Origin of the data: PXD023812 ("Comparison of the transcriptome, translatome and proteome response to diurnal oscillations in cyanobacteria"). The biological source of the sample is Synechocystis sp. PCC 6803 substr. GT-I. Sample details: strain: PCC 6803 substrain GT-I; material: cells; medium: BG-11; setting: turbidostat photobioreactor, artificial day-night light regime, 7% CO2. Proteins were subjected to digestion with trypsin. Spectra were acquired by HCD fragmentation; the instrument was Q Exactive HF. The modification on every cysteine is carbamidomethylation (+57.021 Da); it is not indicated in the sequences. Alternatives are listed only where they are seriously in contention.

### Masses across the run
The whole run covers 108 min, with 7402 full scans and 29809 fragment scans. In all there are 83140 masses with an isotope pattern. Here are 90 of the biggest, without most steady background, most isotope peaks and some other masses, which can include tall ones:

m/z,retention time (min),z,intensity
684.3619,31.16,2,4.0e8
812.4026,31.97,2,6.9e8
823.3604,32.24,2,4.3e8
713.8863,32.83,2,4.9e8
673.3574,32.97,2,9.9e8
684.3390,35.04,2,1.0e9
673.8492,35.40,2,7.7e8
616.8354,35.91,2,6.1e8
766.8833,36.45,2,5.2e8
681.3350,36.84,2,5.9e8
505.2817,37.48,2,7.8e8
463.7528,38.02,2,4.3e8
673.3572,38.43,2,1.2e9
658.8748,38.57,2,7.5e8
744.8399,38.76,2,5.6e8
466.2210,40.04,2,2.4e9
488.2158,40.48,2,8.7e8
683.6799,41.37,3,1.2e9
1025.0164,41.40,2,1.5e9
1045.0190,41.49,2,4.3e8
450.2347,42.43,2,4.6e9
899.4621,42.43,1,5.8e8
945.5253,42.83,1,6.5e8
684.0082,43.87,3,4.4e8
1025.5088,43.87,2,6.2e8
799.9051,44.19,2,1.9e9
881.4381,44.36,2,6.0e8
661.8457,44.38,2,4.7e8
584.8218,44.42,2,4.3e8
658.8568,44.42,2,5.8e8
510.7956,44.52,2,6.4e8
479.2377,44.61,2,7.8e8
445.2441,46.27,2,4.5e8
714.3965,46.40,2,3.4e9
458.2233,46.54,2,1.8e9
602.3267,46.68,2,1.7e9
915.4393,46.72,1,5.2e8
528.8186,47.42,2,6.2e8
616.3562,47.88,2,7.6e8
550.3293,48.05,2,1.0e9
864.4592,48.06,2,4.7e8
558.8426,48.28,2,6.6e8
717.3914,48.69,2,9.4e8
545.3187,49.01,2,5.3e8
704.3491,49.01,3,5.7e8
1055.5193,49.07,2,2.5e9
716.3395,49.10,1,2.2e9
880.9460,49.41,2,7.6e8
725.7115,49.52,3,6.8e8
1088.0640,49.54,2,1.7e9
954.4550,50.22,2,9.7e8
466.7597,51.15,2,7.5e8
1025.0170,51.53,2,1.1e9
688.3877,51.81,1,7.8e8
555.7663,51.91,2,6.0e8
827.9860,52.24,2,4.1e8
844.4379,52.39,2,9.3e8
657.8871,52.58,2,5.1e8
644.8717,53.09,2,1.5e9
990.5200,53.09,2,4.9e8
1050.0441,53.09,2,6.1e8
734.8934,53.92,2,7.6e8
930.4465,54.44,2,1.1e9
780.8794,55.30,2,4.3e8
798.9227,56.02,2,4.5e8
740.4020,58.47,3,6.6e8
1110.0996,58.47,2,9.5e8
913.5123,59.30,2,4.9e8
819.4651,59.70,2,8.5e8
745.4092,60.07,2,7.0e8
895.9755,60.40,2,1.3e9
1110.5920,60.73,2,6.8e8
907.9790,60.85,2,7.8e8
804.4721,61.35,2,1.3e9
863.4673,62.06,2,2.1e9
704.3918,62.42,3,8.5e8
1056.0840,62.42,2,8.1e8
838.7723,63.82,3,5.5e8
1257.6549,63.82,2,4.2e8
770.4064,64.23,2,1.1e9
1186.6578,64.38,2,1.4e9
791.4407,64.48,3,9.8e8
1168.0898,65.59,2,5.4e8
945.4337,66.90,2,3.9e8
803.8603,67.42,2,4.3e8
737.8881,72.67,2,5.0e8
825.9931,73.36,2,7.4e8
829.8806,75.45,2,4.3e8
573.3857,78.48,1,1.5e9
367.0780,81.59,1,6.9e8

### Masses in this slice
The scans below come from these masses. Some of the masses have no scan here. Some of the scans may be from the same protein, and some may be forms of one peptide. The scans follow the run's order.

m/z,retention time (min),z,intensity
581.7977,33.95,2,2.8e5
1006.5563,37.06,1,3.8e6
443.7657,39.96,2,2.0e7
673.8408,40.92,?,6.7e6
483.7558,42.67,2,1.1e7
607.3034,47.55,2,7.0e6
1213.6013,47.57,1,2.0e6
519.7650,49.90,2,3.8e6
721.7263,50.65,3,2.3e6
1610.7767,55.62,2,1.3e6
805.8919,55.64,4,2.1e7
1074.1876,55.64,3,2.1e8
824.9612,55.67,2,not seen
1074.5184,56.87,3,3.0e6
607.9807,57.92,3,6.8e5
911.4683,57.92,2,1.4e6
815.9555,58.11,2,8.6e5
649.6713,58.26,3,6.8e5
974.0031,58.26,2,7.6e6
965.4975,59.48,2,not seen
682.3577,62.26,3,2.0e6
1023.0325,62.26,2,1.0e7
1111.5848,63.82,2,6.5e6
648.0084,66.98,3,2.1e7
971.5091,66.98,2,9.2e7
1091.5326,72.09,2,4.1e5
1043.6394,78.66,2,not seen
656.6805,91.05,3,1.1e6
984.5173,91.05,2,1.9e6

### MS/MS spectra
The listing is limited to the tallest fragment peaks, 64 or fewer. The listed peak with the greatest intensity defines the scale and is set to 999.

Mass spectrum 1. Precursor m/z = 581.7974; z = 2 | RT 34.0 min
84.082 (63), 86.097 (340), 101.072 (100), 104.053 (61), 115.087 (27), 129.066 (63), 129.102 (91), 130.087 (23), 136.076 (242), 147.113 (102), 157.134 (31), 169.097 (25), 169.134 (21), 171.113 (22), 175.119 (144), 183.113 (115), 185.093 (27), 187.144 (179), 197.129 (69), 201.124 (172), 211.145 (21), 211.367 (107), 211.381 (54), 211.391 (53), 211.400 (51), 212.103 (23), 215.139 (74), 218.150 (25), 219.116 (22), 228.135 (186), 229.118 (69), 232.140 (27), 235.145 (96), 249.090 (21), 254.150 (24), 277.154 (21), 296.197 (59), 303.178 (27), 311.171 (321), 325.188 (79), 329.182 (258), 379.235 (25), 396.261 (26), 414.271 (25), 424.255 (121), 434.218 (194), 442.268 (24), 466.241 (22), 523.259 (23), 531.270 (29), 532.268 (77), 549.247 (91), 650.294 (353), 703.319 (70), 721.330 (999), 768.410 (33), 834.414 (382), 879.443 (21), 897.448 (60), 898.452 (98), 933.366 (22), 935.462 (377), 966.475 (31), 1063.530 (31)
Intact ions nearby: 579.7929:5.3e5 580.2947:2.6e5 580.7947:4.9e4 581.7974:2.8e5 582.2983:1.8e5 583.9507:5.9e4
Candidate peptides:
- GAVTIATN[+0.9840]MAGR, firm
Protein: Protein translocase subunit SecA (secA, Q55709)
Fragment assignments:
| m/z | ion |
|---|---|
| 175.119 | y1 |
| 232.140 | y2 |
| 303.178 | y3 |
| 434.218 | y4 |
| 549.247 | y5 |
| 650.294 | y6 |
| 721.330 | y7 |
| 834.414 | y8 |
| 935.462 | y9 |
| 129.066 | b2 |
| 228.135 | b3 |
| 329.182 | b4 |
| 442.268 | b5 |
| 703.319 | y7-18 |
| 311.171 | b4-18 |
| 424.255 | b5-18 |
| 101.072 | a2 |
| 414.271 | a5 |
| 171.113 | int. AV |
| 183.113 | int. VT-18 |
| 187.144 | int. TI-28 |
| 197.129 | int. TI-18 |
| 201.124 | int. VT |
| 215.139 | int. TI |
| 86.097 | Imm-L/I |
| 104.053 | Imm-M |

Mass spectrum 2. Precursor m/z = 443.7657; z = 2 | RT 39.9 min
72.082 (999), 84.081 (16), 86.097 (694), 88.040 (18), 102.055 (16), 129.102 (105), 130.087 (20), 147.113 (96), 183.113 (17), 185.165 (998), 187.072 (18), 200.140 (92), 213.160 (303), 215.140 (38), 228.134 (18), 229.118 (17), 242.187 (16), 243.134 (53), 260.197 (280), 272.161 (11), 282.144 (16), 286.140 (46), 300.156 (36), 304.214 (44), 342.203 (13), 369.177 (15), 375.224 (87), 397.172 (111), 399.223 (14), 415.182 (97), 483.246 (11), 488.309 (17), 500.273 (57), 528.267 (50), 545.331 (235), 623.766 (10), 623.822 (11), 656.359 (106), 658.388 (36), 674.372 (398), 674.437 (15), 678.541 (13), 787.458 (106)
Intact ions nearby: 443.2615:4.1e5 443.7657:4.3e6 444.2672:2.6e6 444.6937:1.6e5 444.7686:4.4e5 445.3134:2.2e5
Candidate peptides:
- VLEGLDLK, firm
Protein: Protein translocase subunit SecA (secA, Q55709)
Fragment assignments:
| m/z | ion |
|---|---|
| 147.113 | y1 |
| 260.197 | y2 |
| 375.224 | y3 |
| 488.309 | y4 |
| 545.331 | y5 |
| 674.372 | y6 |
| 787.458 | y7 |
| 213.160 | b2 |
| 342.203 | b3 |
| 399.223 | b4 |
| 129.102 | y1-18 |
| 130.087 | y1-17 |
| 242.187 | y2-18 |
| 656.359 | y6-18 |
| 185.165 | a2 |
| 187.072 | int. EG |
| 215.140 | int. LE-28 |
| 229.118 | int. LD |
| 243.134 | int. LE |
| 282.144 | int. LEG-18 |
| 286.140 | int. GLD |
| 300.156 | int. LEG |
| 415.182 | int. EGLD |
| 72.082 | Imm-V |
| 84.081 | Imm-K-17 |
| 86.097 | Imm-L/I |
| 88.040 | Imm-D |
| 102.055 | Imm-E |

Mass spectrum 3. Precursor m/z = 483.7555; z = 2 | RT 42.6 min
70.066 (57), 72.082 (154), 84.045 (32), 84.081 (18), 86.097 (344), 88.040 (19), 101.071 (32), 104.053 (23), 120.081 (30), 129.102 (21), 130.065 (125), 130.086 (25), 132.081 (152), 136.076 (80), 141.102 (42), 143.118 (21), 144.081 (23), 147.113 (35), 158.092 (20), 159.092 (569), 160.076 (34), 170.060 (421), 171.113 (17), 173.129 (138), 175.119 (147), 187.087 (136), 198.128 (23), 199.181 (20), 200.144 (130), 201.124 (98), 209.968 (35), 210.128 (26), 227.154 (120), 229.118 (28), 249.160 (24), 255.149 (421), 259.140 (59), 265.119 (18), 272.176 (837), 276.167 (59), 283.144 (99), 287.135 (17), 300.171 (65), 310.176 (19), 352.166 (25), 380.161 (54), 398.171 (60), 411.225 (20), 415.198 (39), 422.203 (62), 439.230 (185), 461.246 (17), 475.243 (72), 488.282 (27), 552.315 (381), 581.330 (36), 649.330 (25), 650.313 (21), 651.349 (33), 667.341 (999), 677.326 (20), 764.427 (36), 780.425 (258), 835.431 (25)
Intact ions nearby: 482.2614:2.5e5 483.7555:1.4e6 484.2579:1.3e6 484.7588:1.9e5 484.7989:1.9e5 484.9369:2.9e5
Candidate peptides:
- WIDIYTR, firm
Protein: Probable ATP-dependent Clp protease proteolytic subunit 3 (clpP3, P74467)
Fragment assignments:
| m/z | ion |
|---|---|
| 175.119 | y1 |
| 276.167 | y2 |
| 439.230 | y3 |
| 552.315 | y4 |
| 667.341 | y5 |
| 780.425 | y6 |
| 300.171 | b2 |
| 415.198 | b3 |
| 158.092 | y1-17 |
| 259.140 | y2-17 |
| 422.203 | y3-17 |
| 649.330 | y5-18 |
| 650.313 | y5-17 |
| 272.176 | a2 |
| 475.243 | p-17^2+ |
| 201.124 | int. ID-28 |
| 229.118 | int. ID |
| 265.119 | int. YT |
| 86.097 | Imm-L/I |
| 88.040 | Imm-D |
| 136.076 | Imm-Y |
| 159.092 | Imm-W |

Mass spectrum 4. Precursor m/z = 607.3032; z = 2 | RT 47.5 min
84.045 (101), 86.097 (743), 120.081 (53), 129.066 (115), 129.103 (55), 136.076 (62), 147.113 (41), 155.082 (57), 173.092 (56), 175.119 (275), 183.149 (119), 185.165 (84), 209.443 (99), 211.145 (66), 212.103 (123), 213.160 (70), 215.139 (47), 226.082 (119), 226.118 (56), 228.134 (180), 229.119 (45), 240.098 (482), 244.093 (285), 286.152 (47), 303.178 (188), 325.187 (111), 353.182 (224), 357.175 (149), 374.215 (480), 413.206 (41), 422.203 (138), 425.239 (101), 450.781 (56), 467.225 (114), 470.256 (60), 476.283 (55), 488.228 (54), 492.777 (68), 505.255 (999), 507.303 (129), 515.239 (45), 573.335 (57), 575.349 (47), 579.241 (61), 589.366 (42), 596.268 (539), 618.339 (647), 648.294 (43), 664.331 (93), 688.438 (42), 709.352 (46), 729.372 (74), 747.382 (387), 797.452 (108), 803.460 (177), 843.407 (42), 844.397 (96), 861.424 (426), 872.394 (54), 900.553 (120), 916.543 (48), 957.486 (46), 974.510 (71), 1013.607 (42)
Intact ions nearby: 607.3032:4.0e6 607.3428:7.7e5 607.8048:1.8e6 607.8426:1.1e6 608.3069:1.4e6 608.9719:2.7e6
Candidate peptides:
- [-17.0265]-QQLNEIMAQR, firm
Protein: Probable ATP-dependent Clp protease proteolytic subunit 3 (clpP3, P74467)
Fragment assignments:
| m/z | ion |
|---|---|
| 175.119 | y1 |
| 303.178 | y2 |
| 374.215 | y3 |
| 505.255 | y4 |
| 618.339 | y5 |
| 747.382 | y6 |
| 861.424 | y7 |
| 974.510 | y8 |
| 240.098 | b2 |
| 353.182 | b3 |
| 467.225 | b4 |
| 596.268 | b5 |
| 709.352 | b6 |
| 286.152 | y2-17 |
| 488.228 | y4-17 |
| 729.372 | y6-18 |
| 843.407 | y7-18 |
| 844.397 | y7-17 |
| 957.486 | y8-17 |
| 579.241 | b5-17 |
| 84.045 | a1 |
| 212.103 | a2 |
| 325.187 | a3 |
| 226.082 | int. NE-18 |
| 228.134 | int. LN |
| 244.093 | int. NE |
| 357.175 | int. LNE |
| 86.097 | Imm-L/I |

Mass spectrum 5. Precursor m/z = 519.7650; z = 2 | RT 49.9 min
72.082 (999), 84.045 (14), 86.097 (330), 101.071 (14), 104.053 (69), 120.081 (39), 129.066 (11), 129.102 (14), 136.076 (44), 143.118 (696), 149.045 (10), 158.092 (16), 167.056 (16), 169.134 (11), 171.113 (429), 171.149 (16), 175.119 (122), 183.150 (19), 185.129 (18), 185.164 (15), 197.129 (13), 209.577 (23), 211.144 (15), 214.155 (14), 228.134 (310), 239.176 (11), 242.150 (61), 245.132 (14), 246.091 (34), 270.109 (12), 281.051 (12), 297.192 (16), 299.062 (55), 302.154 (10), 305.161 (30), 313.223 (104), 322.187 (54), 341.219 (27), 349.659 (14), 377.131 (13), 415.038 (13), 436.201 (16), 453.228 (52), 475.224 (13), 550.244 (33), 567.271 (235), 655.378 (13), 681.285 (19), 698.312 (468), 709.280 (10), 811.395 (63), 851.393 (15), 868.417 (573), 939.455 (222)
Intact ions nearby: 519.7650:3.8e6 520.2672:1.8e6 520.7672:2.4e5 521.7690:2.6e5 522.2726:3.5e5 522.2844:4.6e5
Candidate peptides:
- VAGLMNMFR, firm
Protein: Protein translocase subunit SecA (secA, Q55709)
Fragment assignments:
| m/z | ion |
|---|---|
| 175.119 | y1 |
| 322.187 | y2 |
| 453.228 | y3 |
| 567.271 | y4 |
| 698.312 | y5 |
| 349.659 | y5^2+ |
| 811.395 | y6 |
| 868.417 | y7 |
| 939.455 | y8 |
| 171.113 | b2 |
| 228.134 | b3 |
| 341.219 | b4 |
| 158.092 | y1-17 |
| 305.161 | y2-17 |
| 436.201 | y3-17 |
| 550.244 | y4-17 |
| 681.285 | y5-17 |
| 851.393 | y7-17 |
| 143.118 | a2 |
| 313.223 | a4 |
| 101.071 | int. AG-28 |
| 129.066 | int. AG |
| 242.150 | int. AGL |
| 245.132 | int. LM |
| 246.091 | int. MN |
| 302.154 | int. GLM |
| 377.131 | int. MNM |
| 72.082 | Imm-V |
| 86.097 | Imm-L/I |
| 104.053 | Imm-M |
| 120.081 | Imm-F |

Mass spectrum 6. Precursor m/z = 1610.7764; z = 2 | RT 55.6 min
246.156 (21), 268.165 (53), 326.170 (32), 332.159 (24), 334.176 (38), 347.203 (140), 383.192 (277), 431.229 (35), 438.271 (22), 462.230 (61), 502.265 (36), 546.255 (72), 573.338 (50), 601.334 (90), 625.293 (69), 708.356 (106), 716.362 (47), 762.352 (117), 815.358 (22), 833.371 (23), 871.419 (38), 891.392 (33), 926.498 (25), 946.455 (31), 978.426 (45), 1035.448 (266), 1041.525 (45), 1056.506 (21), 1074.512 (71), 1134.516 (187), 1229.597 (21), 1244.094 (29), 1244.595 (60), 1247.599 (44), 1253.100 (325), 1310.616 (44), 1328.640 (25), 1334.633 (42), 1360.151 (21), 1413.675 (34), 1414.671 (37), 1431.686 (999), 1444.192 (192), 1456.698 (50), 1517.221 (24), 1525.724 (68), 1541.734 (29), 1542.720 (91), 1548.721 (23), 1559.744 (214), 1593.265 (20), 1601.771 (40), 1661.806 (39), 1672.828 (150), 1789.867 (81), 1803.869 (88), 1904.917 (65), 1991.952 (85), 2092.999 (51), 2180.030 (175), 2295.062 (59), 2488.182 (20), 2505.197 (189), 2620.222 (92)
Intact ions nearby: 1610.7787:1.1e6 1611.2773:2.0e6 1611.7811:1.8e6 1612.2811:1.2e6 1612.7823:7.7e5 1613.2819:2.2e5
Candidate peptides:
- GIYPAVDPLDSTSTMLQPSIVGSEHYDTAR, firm
Protein: ATP synthase subunit beta (atpD, P26527)
Fragment assignments:
| m/z | ion |
|---|---|
| 246.156 | y2 |
| 347.203 | y3 |
| 462.230 | y4 |
| 625.293 | y5 |
| 762.352 | y6 |
| 891.392 | y7 |
| 978.426 | y8 |
| 1035.448 | y9 |
| 1134.516 | y10 |
| 1247.599 | y11 |
| 1334.633 | y12 |
| 1431.686 | y13 |
| 1559.744 | y14 |
| 1672.828 | y15 |
| 1803.869 | y16 |
| 1904.917 | y17 |
| 1991.952 | y18 |
| 2092.999 | y19 |
| 2180.030 | y20 |
| 2295.062 | y21 |
| 2505.197 | y23 |
| 1253.100 | y23^2+ |
| 2620.222 | y24 |
| 1310.616 | y24^2+ |
| 1360.151 | y25^2+ |
| 1444.192 | y27^2+ |
| 1525.724 | y28^2+ |
| 334.176 | b3 |
| 431.229 | b4 |
| 502.265 | b5 |
| 601.334 | b6 |
| 716.362 | b7 |
| 926.498 | b9 |
| 1041.525 | b10 |
| 1229.597 | b12 |
| 1548.721 | b15 |
| 1661.806 | b16 |
| 1789.867 | b17 |
| 1413.675 | y13-18 |
| 1414.671 | y13-17 |
| 1541.734 | y14-18 |
| 1542.720 | y14-17 |
| 2488.182 | y23-17 |
| 1244.094 | y23-18^2+ |
| 1244.595 | y23-17^2+ |
| 1517.221 | y28-17^2+ |
| 573.338 | a6 |
| 1601.771 | p-18^2+ |
| 268.165 | int. PAV |
| 326.170 | int. DPL |
| 332.159 | int. YPA |
| 383.192 | int. PAVD |

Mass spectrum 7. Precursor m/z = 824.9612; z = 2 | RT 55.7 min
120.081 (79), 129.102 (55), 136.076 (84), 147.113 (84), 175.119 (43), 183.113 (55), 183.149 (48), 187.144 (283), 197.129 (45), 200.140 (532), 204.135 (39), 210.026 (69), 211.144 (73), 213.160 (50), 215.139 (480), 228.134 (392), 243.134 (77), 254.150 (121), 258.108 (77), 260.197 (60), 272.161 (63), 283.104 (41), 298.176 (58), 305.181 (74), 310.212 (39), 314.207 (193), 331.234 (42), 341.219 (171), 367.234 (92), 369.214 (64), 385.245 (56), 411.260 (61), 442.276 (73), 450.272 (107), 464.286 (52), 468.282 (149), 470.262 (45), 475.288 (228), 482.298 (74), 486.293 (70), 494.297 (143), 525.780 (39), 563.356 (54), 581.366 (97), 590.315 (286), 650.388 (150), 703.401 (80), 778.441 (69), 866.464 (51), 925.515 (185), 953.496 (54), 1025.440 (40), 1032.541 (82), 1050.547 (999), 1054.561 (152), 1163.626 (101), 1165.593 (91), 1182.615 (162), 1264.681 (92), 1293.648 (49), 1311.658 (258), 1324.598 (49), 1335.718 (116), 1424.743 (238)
Candidate peptides:
- TLVATLPSYLN[+0.9840]GLTGK, firm
Protein: Protein translocase subunit SecA (secA, Q55709)
Fragment assignments:
| m/z | ion |
|---|---|
| 147.113 | y1 |
| 204.135 | y2 |
| 305.181 | y3 |
| 475.288 | y5 |
| 590.315 | y6 |
| 703.401 | y7 |
| 866.464 | y8 |
| 953.496 | y9 |
| 1050.547 | y10 |
| 525.780 | y10^2+ |
| 1163.626 | y11 |
| 1264.681 | y12 |
| 1335.718 | y13 |
| 215.139 | b2 |
| 314.207 | b3 |
| 385.245 | b4 |
| 486.293 | b5 |
| 129.102 | y1-18 |
| 1032.541 | y10-18 |
| 197.129 | b2-18 |
| 367.234 | b4-18 |
| 468.282 | b5-18 |
| 581.366 | b6-18 |
| 187.144 | a2 |
| 183.149 | int. LP-28 |
| 211.144 | int. LP |
| 213.160 | int. LV |
| 254.150 | int. VAT-18 |
| 272.161 | int. VAT |
| 298.176 | int. LPS |
| 136.076 | Imm-Y |

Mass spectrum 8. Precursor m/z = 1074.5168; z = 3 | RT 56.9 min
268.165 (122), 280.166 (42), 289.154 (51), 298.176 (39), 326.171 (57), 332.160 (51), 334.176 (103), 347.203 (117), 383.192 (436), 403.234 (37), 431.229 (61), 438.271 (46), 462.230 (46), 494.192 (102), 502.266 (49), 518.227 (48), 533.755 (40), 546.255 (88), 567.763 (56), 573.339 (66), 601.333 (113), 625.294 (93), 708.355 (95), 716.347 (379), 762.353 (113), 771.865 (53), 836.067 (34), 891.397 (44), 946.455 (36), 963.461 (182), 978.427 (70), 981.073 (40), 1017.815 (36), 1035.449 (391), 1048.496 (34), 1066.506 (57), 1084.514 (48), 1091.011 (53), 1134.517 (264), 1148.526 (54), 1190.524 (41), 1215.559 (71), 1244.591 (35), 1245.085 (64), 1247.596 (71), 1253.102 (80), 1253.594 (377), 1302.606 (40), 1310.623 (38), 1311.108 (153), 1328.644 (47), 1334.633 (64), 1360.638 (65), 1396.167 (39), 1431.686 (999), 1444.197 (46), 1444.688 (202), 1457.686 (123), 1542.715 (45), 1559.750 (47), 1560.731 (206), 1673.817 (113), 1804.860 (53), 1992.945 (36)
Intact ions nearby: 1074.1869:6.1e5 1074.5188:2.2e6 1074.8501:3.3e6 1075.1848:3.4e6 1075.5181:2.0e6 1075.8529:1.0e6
Compared with scan 6, the neutral mass is about 0.99 Da heavier. The peaks in common include scan 6's y6, y7, y8, y9, y10, y11, y12 and y13. Moved by the same mass, divided by the ion's charge: scan 6's y14 to 1560.731, y15 to 1673.817, y16 to 1804.860, y18 to 1992.945, y23^2+ to 1253.594.
Candidate peptides:
- GIYPAVDPLDSTSTMLQ[+0.9840]PSIVGSEHYDTAR, firm
Protein: ATP synthase subunit beta (atpD, P26527)
Fragment assignments:
| m/z | ion |
|---|---|
| 347.203 | y3 |
| 462.230 | y4 |
| 625.294 | y5 |
| 762.353 | y6 |
| 891.397 | y7 |
| 978.427 | y8 |
| 1035.449 | y9 |
| 518.227 | y9^2+ |
| 1134.517 | y10 |
| 567.763 | y10^2+ |
| 1247.596 | y11 |
| 1334.633 | y12 |
| 1431.686 | y13 |
| 1560.731 | y14 |
| 1673.817 | y15 |
| 1804.860 | y16 |
| 1992.945 | y18 |
| 1091.011 | y20^2+ |
| 1148.526 | y21^2+ |
| 1253.594 | y23^2+ |
| 1311.108 | y24^2+ |
| 1360.638 | y25^2+ |
| 1396.167 | y26^2+ |
| 1444.688 | y27^2+ |
| 963.461 | y27^3+ |
| 1017.815 | y28^3+ |
| 334.176 | b3 |
| 431.229 | b4 |
| 502.266 | b5 |
| 601.333 | b6 |
| 1542.715 | y14-18 |
| 771.865 | y14-18^2+ |
| 1244.591 | y23-18^2+ |
| 1245.085 | y23-17^2+ |
| 403.234 | a4 |
| 573.339 | a6 |
| 268.165 | int. PAV |
| 280.166 | int. PSI-18 |
| 298.176 | int. PSI |
| 326.171 | int. DPL |
| 332.160 | int. YPA |
| 383.192 | int. PAVD |

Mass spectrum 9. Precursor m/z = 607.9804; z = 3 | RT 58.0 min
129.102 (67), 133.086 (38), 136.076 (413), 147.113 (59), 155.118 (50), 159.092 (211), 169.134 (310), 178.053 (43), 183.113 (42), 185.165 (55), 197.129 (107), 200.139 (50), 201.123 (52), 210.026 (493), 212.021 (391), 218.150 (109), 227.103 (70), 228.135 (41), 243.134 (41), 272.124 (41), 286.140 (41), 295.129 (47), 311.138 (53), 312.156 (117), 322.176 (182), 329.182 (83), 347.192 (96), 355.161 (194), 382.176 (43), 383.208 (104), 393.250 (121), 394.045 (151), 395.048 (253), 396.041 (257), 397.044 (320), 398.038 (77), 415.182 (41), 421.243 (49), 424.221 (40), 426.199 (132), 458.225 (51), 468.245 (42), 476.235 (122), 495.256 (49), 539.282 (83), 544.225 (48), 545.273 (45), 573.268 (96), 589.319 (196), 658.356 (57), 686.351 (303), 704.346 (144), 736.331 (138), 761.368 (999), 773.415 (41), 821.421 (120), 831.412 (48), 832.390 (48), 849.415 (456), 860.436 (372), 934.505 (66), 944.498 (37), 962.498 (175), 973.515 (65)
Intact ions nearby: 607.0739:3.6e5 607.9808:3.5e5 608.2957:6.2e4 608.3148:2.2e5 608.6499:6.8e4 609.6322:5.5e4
Candidate peptides:
- LPEQAFYLVGDIEEAK, firm
Protein: ATP synthase subunit beta (atpD, P26527)
Fragment assignments:
| m/z | ion |
|---|---|
| 147.113 | y1 |
| 218.150 | y2 |
| 347.192 | y3 |
| 476.235 | y4 |
| 589.319 | y5 |
| 704.346 | y6 |
| 761.368 | y7 |
| 860.436 | y8 |
| 973.515 | y9 |
| 468.245 | b4 |
| 539.282 | b5 |
| 686.351 | b6 |
| 849.415 | b7 |
| 962.498 | b8 |
| 129.102 | y1-18 |
| 200.139 | y2-18 |
| 201.123 | y2-17 |
| 329.182 | y3-18 |
| 458.225 | y4-18 |
| 322.176 | b3-18 |
| 832.390 | b7-17 |
| 658.356 | a6 |
| 821.421 | a7 |
| 934.505 | a8 |
| 227.103 | int. PE |
| 243.134 | int. IE |
| 272.124 | int. VGD |
| 286.140 | int. GDI |
| 311.138 | int. FY |
| 355.161 | int. PEQ |
| 382.176 | int. AFY |
| 415.182 | int. GDIE |
| 424.221 | int. FYL |
| 426.199 | int. PEQA |
| 573.268 | int. PEQAF |
| 736.331 | int. PEQAFY |
| 136.076 | Imm-Y |

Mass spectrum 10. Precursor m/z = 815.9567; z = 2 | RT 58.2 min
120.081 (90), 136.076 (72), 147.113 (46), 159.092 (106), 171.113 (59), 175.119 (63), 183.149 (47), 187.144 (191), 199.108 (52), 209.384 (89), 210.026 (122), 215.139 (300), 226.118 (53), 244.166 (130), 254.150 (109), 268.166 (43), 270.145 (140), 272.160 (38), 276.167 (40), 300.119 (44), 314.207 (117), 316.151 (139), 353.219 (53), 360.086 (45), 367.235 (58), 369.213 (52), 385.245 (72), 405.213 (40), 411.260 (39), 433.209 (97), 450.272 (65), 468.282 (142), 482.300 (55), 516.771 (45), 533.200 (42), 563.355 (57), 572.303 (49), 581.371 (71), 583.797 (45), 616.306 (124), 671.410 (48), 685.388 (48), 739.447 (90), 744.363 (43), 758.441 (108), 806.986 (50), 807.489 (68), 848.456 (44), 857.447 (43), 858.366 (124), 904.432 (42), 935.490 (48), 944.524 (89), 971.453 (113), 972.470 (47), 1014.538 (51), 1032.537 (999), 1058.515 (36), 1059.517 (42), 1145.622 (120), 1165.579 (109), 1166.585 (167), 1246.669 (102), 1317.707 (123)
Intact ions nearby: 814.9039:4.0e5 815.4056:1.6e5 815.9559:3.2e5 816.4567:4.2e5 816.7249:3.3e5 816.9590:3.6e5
Relative to scan 7, the neutral mass is about 18.01 Da lighter. Recurring here: scan 7's b2, b3, b4 and y1. Moved by the same mass: that scan's y6 to 572.303, y7 to 685.388, y8 to 848.456, y9 to 935.490, y10 to 1032.537.
Candidate peptides:
- TLVATLPSYLN[-17.0265]GLTGK, fair
Protein: Protein translocase subunit SecA (secA, Q55709), if the peptide is right
Fragment assignments:
| m/z | ion |
|---|---|
| 147.113 | y1 |
| 572.303 | y6 |
| 685.388 | y7 |
| 848.456 | y8 |
| 935.490 | y9 |
| 1032.537 | y10 |
| 516.771 | y10^2+ |
| 1145.622 | y11 |
| 1246.669 | y12 |
| 1317.707 | y13 |
| 215.139 | b2 |
| 314.207 | b3 |
| 385.245 | b4 |
| 367.235 | b4-18 |
| 468.282 | b5-18 |
| 581.371 | b6-18 |
| 187.144 | a2 |
| 171.113 | int. VA |
| 254.150 | int. VAT-18 |
| 272.160 | int. VAT |
| 136.076 | Imm-Y |

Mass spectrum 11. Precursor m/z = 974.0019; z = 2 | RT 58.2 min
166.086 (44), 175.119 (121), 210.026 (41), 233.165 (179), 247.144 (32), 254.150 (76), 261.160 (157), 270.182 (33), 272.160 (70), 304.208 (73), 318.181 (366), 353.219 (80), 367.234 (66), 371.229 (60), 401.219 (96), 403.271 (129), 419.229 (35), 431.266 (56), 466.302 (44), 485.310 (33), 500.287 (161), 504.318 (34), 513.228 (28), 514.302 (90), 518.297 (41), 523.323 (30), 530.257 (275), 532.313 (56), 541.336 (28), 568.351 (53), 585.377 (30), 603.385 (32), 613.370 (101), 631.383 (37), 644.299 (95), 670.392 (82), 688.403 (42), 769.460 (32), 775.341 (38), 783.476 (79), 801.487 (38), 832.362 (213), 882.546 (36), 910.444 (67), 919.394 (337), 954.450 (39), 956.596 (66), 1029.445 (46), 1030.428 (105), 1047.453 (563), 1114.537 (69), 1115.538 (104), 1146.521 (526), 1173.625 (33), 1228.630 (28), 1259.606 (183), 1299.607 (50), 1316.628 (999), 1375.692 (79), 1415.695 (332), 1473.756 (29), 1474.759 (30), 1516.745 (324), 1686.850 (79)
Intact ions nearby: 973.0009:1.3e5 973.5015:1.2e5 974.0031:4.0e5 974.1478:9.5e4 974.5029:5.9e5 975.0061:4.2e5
Candidate peptides:
- FLGLTVGLVQSGMNPEER, firm
Protein: Protein translocase subunit SecA (secA, Q55709)
Fragment assignments:
| m/z | ion |
|---|---|
| 175.119 | y1 |
| 530.257 | y4 |
| 644.299 | y5 |
| 775.341 | y6 |
| 832.362 | y7 |
| 919.394 | y8 |
| 1047.453 | y9 |
| 1146.521 | y10 |
| 1259.606 | y11 |
| 1316.628 | y12 |
| 1415.695 | y13 |
| 1516.745 | y14 |
| 1686.850 | y16 |
| 261.160 | b2 |
| 318.181 | b3 |
| 431.266 | b4 |
| 532.313 | b5 |
| 631.383 | b6 |
| 688.403 | b7 |
| 801.487 | b8 |
| 513.228 | y4-17 |
| 1029.445 | y9-18 |
| 1030.428 | y9-17 |
| 1299.607 | y12-17 |
| 514.302 | b5-18 |
| 613.370 | b6-18 |
| 670.392 | b7-18 |
| 783.476 | b8-18 |
| 882.546 | b9-18 |
| 233.165 | a2 |
| 403.271 | a4 |
| 504.318 | a5 |
| 603.385 | a6 |
| 254.150 | int. GLT-18 |
| 270.182 | int. VGL |
| 272.160 | int. GLT |
| 371.229 | int. GLTV |

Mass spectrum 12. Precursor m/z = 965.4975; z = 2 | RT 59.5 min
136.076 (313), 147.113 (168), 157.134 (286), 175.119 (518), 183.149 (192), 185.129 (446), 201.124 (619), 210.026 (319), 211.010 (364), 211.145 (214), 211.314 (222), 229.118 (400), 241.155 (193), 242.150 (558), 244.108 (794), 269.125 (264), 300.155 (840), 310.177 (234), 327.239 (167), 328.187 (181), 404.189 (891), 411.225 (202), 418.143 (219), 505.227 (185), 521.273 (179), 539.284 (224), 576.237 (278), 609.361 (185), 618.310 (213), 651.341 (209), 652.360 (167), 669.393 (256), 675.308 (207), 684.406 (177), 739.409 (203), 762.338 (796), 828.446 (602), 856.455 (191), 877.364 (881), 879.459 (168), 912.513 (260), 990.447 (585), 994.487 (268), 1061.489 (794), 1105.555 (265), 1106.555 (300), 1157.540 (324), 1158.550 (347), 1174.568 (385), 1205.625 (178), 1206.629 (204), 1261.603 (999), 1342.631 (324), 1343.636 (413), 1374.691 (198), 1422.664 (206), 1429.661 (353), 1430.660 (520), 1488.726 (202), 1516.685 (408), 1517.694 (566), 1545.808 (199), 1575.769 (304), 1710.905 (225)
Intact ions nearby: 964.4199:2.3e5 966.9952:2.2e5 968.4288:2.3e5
Candidate peptides:
- ALGLSNLSLALN[+0.9840]SVGN[+0.9840]GGDR, firm
Protein: Histidine--tRNA ligase (hisS, Q55653)
Fragment assignments:
| m/z | ion |
|---|---|
| 175.119 | y1 |
| 404.189 | y4 |
| 576.237 | y6 |
| 675.308 | y7 |
| 762.338 | y8 |
| 877.364 | y9 |
| 990.447 | y10 |
| 1061.489 | y11 |
| 1174.568 | y12 |
| 1261.603 | y13 |
| 1374.691 | y14 |
| 1488.726 | y15 |
| 1575.769 | y16 |
| 185.129 | b2 |
| 242.150 | b3 |
| 669.393 | b7 |
| 1157.540 | y12-17 |
| 539.284 | b6-17 |
| 652.360 | b7-17 |
| 157.134 | a2 |
| 201.124 | int. LS |
| 229.118 | int. LN[+0.9840] |
| 300.155 | int. ALN[+0.9840] |
| 1158.550 | y12-17 M+1 |

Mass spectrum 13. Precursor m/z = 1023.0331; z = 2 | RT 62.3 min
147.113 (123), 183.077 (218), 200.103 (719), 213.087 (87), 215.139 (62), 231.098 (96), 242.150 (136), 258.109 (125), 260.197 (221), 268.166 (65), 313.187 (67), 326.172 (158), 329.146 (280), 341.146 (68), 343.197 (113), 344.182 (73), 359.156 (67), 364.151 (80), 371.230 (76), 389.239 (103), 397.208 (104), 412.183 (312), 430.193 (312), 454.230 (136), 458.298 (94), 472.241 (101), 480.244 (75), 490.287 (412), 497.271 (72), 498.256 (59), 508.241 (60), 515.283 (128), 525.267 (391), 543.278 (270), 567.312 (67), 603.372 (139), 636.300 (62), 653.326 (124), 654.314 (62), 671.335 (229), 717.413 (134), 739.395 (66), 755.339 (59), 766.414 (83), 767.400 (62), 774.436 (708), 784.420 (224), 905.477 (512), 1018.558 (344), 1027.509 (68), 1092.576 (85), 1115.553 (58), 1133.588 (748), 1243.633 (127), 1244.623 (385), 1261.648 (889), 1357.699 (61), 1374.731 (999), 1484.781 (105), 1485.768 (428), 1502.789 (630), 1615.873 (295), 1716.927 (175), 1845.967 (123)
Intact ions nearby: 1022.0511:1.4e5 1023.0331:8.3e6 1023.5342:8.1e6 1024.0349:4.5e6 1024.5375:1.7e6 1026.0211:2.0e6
Candidate peptides:
- AQETLQLQDLMGNITELK, firm
Protein: Histidine--tRNA ligase (hisS, Q55653)
Fragment assignments:
| m/z | ion |
|---|---|
| 147.113 | y1 |
| 260.197 | y2 |
| 389.239 | y3 |
| 490.287 | y4 |
| 603.372 | y5 |
| 717.413 | y6 |
| 774.436 | y7 |
| 905.477 | y8 |
| 1018.558 | y9 |
| 1133.588 | y10 |
| 1261.648 | y11 |
| 1374.731 | y12 |
| 1502.789 | y13 |
| 1615.873 | y14 |
| 1716.927 | y15 |
| 1845.967 | y16 |
| 200.103 | b2 |
| 329.146 | b3 |
| 430.193 | b4 |
| 543.278 | b5 |
| 671.335 | b6 |
| 784.420 | b7 |
| 1027.509 | b9 |
| 371.230 | y3-18 |
| 1243.633 | y11-18 |
| 1244.623 | y11-17 |
| 1357.699 | y12-17 |
| 1484.781 | y13-18 |
| 1485.768 | y13-17 |
| 183.077 | b2-17 |
| 412.183 | b4-18 |
| 525.267 | b5-18 |
| 653.326 | b6-18 |
| 654.314 | b6-17 |
| 766.414 | b7-18 |
| 767.400 | b7-17 |
| 515.283 | a5 |
| 213.087 | int. ET-18 |
| 215.139 | int. TL |
| 231.098 | int. ET |
| 242.150 | int. LQ |
| 258.109 | int. QE |
| 326.172 | int. ETL-18 |
| 341.146 | int. QET-18 |
| 343.197 | int. TLQ |
| 344.182 | int. ETL |
| 359.156 | int. QET |
| 472.241 | int. QETL |

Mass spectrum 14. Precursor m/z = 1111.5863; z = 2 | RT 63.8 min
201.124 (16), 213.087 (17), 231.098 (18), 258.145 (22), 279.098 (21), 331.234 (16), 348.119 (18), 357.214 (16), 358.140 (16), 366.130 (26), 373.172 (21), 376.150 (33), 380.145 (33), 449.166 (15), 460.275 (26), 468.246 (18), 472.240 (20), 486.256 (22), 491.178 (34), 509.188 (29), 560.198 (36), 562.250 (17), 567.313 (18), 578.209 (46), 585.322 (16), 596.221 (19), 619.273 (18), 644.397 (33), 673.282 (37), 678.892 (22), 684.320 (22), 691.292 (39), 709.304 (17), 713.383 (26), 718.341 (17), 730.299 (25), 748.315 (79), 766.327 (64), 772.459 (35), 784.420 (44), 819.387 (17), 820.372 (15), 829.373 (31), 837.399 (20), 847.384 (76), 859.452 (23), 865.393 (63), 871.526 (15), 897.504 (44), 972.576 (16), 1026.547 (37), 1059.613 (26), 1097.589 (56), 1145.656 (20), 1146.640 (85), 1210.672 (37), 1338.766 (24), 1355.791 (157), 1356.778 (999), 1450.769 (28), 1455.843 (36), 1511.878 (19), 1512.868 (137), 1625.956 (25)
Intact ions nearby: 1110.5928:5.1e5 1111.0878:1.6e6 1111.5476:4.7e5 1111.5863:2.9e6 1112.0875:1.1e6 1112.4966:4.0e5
Candidate peptides:
- SITLAVADPQQ[+0.9840]YFLASLQQK, speculative
- SITLAVADPQQYFLASLQQK picked at isotope +1, speculative
- SITLAVADPQ[+0.9840]QYFLASLQQK, speculative
Either deamidation, or the instrument picked a heavier isotope.
Protein: Penicillin-binding protein 4 (dacB, Q55728), if the peptide is right
Fragment assignments for the first candidate:
| m/z | ion |
|---|---|
| 1097.589 | y9 |
| 201.124 | b2 |
| 258.145 | y2-17 |

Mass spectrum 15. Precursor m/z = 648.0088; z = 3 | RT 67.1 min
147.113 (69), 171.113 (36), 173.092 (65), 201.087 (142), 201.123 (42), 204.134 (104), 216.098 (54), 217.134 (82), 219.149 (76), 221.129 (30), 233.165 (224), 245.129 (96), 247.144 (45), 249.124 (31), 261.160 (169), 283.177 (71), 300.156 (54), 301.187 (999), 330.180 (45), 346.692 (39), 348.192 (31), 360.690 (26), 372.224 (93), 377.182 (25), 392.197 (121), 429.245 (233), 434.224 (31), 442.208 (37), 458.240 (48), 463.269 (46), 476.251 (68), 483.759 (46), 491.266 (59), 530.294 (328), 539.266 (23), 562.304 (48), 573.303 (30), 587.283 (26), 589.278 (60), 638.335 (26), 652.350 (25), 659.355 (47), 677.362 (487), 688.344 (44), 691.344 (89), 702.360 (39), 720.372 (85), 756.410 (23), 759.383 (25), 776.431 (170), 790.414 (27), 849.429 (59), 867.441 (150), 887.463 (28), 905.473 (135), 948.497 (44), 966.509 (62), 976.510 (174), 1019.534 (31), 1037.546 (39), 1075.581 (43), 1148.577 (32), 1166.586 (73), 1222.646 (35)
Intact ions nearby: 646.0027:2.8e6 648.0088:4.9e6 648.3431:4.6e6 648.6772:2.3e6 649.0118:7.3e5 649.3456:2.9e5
Candidate peptides:
- FLSQPFFVAEVFTGAPGK, firm
Protein: ATP synthase subunit beta (atpD, P26527)
Fragment assignments:
| m/z | ion |
|---|---|
| 147.113 | y1 |
| 204.134 | y2 |
| 301.187 | y3 |
| 372.224 | y4 |
| 429.245 | y5 |
| 530.294 | y6 |
| 677.362 | y7 |
| 776.431 | y8 |
| 905.473 | y9 |
| 976.510 | y10 |
| 1075.581 | y11 |
| 1222.646 | y12 |
| 261.160 | b2 |
| 348.192 | b3 |
| 476.251 | b4 |
| 573.303 | b5 |
| 720.372 | b6 |
| 867.441 | b7 |
| 966.509 | b8 |
| 1037.546 | b9 |
| 1166.586 | b10 |
| 283.177 | y3-18 |
| 659.355 | y7-18 |
| 887.463 | y9-18 |
| 330.180 | b3-18 |
| 458.240 | b4-18 |
| 702.360 | b6-18 |
| 849.429 | b7-18 |
| 948.497 | b8-18 |
| 1019.534 | b9-18 |
| 1148.577 | b10-18 |
| 233.165 | a2 |
| 171.113 | int. VA |
| 173.092 | int. AE-28 |
| 201.087 | int. AE |
| 201.123 | int. LS |
| 216.098 | int. SQ |
| 217.134 | int. PF-28 |
| 219.149 | int. FV-28 |
| 221.129 | int. FT-28 |
| 245.129 | int. PF |
| 247.144 | int. FV |
| 249.124 | int. FT |
| 300.156 | int. VAE |
| 377.182 | int. FTGA |
| 392.197 | int. PFF |
| 491.266 | int. PFFV |
| 562.304 | int. PFFVA |
| 691.344 | int. PFFVAE |

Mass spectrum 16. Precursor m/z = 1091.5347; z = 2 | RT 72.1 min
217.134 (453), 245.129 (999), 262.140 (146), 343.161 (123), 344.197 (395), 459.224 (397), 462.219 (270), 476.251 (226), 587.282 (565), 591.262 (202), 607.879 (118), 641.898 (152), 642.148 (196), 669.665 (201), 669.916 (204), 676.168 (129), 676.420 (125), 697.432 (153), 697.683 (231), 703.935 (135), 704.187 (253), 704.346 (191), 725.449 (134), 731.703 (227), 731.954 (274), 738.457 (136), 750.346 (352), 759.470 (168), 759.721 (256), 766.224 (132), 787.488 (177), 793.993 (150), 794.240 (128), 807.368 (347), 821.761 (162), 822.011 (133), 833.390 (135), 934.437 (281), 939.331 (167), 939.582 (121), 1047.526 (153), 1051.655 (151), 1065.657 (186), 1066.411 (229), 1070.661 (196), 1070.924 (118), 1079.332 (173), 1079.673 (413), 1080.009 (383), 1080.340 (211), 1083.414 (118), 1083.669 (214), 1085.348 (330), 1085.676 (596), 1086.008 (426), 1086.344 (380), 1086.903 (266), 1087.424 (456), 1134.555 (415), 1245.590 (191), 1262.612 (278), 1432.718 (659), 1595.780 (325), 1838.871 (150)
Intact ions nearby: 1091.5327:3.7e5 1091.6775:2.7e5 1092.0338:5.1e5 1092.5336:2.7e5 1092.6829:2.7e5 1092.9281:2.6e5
Candidate peptides:
- [+26.0157]-FAVDQYGLQSLTELEAEDK, good
Protein: Protein translocase subunit SecA (secA, Q55709)
Fragment assignments:
| m/z | ion |
|---|---|
| 262.140 | y2 |
| 462.219 | y4 |
| 591.262 | y5 |
| 704.346 | y6 |
| 833.390 | y7 |
| 934.437 | y8 |
| 1047.526 | y9 |
| 1134.555 | y10 |
| 1262.612 | y11 |
| 1432.718 | y13 |
| 1595.780 | y14 |
| 1838.871 | y16 |
| 245.129 | b2 |
| 344.197 | b3 |
| 459.224 | b4 |
| 587.282 | b5 |
| 750.346 | b6 |
| 807.368 | b7 |
| 1245.590 | y11-17 |
| 217.134 | a2 |
| 343.161 | int. VDQ |

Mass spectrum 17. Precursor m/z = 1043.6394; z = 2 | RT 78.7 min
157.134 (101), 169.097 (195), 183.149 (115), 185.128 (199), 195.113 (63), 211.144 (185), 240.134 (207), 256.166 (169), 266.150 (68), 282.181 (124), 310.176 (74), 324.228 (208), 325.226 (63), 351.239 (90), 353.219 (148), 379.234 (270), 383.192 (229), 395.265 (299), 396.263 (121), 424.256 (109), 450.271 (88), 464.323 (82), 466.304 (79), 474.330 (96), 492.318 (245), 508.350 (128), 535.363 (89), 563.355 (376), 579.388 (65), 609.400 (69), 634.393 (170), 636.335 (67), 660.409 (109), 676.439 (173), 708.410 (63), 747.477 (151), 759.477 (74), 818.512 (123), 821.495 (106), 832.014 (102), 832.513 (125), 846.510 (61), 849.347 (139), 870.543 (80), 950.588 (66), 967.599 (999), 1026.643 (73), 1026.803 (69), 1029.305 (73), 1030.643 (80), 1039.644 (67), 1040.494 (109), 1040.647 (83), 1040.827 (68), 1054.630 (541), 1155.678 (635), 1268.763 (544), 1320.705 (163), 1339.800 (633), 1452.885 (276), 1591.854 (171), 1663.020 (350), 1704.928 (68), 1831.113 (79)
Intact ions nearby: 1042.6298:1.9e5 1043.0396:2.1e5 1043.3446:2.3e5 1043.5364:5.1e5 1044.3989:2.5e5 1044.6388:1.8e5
Candidate peptides:
- AIAPAPLLALTSPPLWTLIK, firm
Protein: Penicillin-binding protein 4 (dacB, Q55728)
Fragment assignments:
| m/z | ion |
|---|---|
| 474.330 | y4 |
| 660.409 | y5 |
| 870.543 | y7 |
| 967.599 | y8 |
| 1054.630 | y9 |
| 1155.678 | y10 |
| 1268.763 | y11 |
| 1339.800 | y12 |
| 1452.885 | y13 |
| 1663.020 | y15 |
| 832.014 | y15^2+ |
| 1831.113 | y17 |
| 185.128 | b2 |
| 256.166 | b3 |
| 353.219 | b4 |
| 424.256 | b5 |
| 634.393 | b7 |
| 747.477 | b8 |
| 818.512 | b9 |
| 157.134 | a2 |
| 325.226 | a4 |
| 396.263 | a5 |
| 169.097 | int. AP |
| 183.149 | int. PL-28 |
| 195.113 | int. PP |
| 211.144 | int. PL |
| 240.134 | int. APA |
| 266.150 | int. PAP |
| 282.181 | int. IAP |
| 324.228 | int. PLL |
| 379.234 | int. PAPL |
| 383.192 | int. TSPP |
| 395.265 | int. APLL |
| 492.318 | int. PAPLL |
| 508.350 | int. PLLAL |
| 563.355 | int. PAPLLA |
| 609.400 | int. PLLALT |
| 708.410 | int. PPLWTL |
| 832.513 | y15^2+ M+1 |

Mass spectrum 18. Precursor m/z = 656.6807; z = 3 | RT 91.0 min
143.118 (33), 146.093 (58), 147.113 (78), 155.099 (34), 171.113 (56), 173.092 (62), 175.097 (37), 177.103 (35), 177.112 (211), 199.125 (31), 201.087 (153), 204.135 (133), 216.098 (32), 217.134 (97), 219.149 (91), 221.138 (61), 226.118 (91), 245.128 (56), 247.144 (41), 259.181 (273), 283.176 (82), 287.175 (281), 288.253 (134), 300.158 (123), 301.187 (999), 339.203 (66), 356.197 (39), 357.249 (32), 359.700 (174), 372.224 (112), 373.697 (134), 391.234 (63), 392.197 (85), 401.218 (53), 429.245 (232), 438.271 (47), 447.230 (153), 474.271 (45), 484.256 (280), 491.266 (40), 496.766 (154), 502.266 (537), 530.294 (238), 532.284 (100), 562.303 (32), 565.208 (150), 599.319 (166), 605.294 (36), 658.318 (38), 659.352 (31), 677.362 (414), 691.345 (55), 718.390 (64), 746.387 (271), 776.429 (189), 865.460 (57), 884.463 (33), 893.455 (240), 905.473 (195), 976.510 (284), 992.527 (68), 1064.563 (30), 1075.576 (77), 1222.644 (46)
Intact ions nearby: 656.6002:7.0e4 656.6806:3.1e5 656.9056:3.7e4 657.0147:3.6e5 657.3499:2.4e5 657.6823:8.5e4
Relative to scan 15, the neutral mass is about 26.02 Da heavier. The peaks in common include that scan's y5, y6, y7, y8, y9, y10, y11 and y12. Moved by the same mass: that scan's b2 to 287.175, b4 to 502.266, b5 to 599.319, b6 to 746.387, b7 to 893.455.
Candidate peptides:
- [+26.0157]-FLSQPFFVAEVFTGAPGK, good
Protein: ATP synthase subunit beta (atpD, P26527)
Fragment assignments:
| m/z | ion |
|---|---|
| 147.113 | y1 |
| 204.135 | y2 |
| 301.187 | y3 |
| 372.224 | y4 |
| 429.245 | y5 |
| 530.294 | y6 |
| 677.362 | y7 |
| 776.429 | y8 |
| 905.473 | y9 |
| 976.510 | y10 |
| 1075.576 | y11 |
| 1222.644 | y12 |
| 532.284 | y15^3+ |
| 287.175 | b2 |
| 502.266 | b4 |
| 599.319 | b5 |
| 746.387 | b6 |
| 893.455 | b7 |
| 992.527 | b8 |
| 283.176 | y3-18 |
| 659.352 | y7-18 |
| 356.197 | b3-18 |
| 484.256 | b4-18 |
| 259.181 | a2 |
| 474.271 | a4 |
| 718.390 | a6 |
| 865.460 | a7 |
| 143.118 | int. VA-28 |
| 171.113 | int. VA |
| 173.092 | int. AE-28 |
| 201.087 | int. AE |
| 216.098 | int. SQ |
| 217.134 | int. PF-28 |
| 219.149 | int. FV-28 |
| 226.118 | int. QP |
| 245.128 | int. PF |
| 247.144 | int. FV |
| 300.158 | int. VAE |
| 392.197 | int. PFF |
| 491.266 | int. PFFV |
| 562.303 | int. PFFVA |
| 691.345 | int. PFFVAE |

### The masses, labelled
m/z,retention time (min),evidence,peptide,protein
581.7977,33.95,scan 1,GAVTIATN[+0.9840]MAGR,secA
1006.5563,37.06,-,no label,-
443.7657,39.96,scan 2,VLEGLDLK,secA
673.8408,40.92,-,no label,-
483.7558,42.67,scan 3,WIDIYTR,clpP3
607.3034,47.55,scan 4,[-17.0265]-QQLNEIMAQR,clpP3
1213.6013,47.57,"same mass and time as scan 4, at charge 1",[-17.0265]-QQLNEIMAQR,clpP3
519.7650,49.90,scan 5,VAGLMNMFR,secA
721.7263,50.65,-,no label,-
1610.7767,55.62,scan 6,GIYPAVDPLDSTSTMLQPSIVGSEHYDTAR,atpD
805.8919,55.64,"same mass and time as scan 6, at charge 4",GIYPAVDPLDSTSTMLQPSIVGSEHYDTAR,atpD
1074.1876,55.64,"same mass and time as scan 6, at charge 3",GIYPAVDPLDSTSTMLQPSIVGSEHYDTAR,atpD
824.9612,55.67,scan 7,TLVATLPSYLN[+0.9840]GLTGK,secA
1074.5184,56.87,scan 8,GIYPAVDPLDSTSTMLQ[+0.9840]PSIVGSEHYDTAR,atpD
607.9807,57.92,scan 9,LPEQAFYLVGDIEEAK,atpD
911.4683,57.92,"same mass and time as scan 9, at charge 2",LPEQAFYLVGDIEEAK,atpD
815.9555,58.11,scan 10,TLVATLPSYLN[-17.0265]GLTGK (uncertain),"secA, if the peptide is right"
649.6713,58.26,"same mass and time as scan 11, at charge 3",FLGLTVGLVQSGMNPEER,secA
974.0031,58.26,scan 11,FLGLTVGLVQSGMNPEER,secA
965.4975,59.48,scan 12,ALGLSNLSLALN[+0.9840]SVGN[+0.9840]GGDR,hisS
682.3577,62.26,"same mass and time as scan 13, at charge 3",AQETLQLQDLMGNITELK,hisS
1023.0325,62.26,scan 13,AQETLQLQDLMGNITELK,hisS
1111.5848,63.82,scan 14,SITLAVADPQQ[+0.9840]YFLASLQQK (only a guess),"dacB, if the peptide is right"
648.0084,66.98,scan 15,FLSQPFFVAEVFTGAPGK,atpD
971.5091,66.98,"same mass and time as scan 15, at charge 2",FLSQPFFVAEVFTGAPGK,atpD
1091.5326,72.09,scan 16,[+26.0157]-FAVDQYGLQSLTELEAEDK,secA
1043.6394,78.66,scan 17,AIAPAPLLALTSPPLWTLIK,dacB
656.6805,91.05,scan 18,[+26.0157]-FLSQPFFVAEVFTGAPGK,atpD
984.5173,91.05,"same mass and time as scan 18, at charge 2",[+26.0157]-FLSQPFFVAEVFTGAPGK,atpD

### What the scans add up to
- Scans 1, 2, 5, 7, 11 and 16: 6 peptides of Protein translocase subunit SecA (secA, Q55709). These scans cover residues 112-127, 152-169, 484-495, 583-601, 696-704 and 759-766 of its 932 residues. Scan 10 may belong here too.
- Scans 3 and 4: 2 peptides of Probable ATP-dependent Clp protease proteolytic subunit 3 (clpP3, P74467). These scans cover residues 20-26 and 152-161 of its 202 residues.
- Scans 6, 8, 9, 15 and 18: 3 peptides of ATP synthase subunit beta (atpD, P26527). These scans cover residues 350-379, 420-437 and 459-474 of its 483 residues.
- Scans 12 and 13: 2 peptides of Histidine--tRNA ligase (hisS, Q55653). These scans cover residues 154-173 and 401-418 of its 447 residues.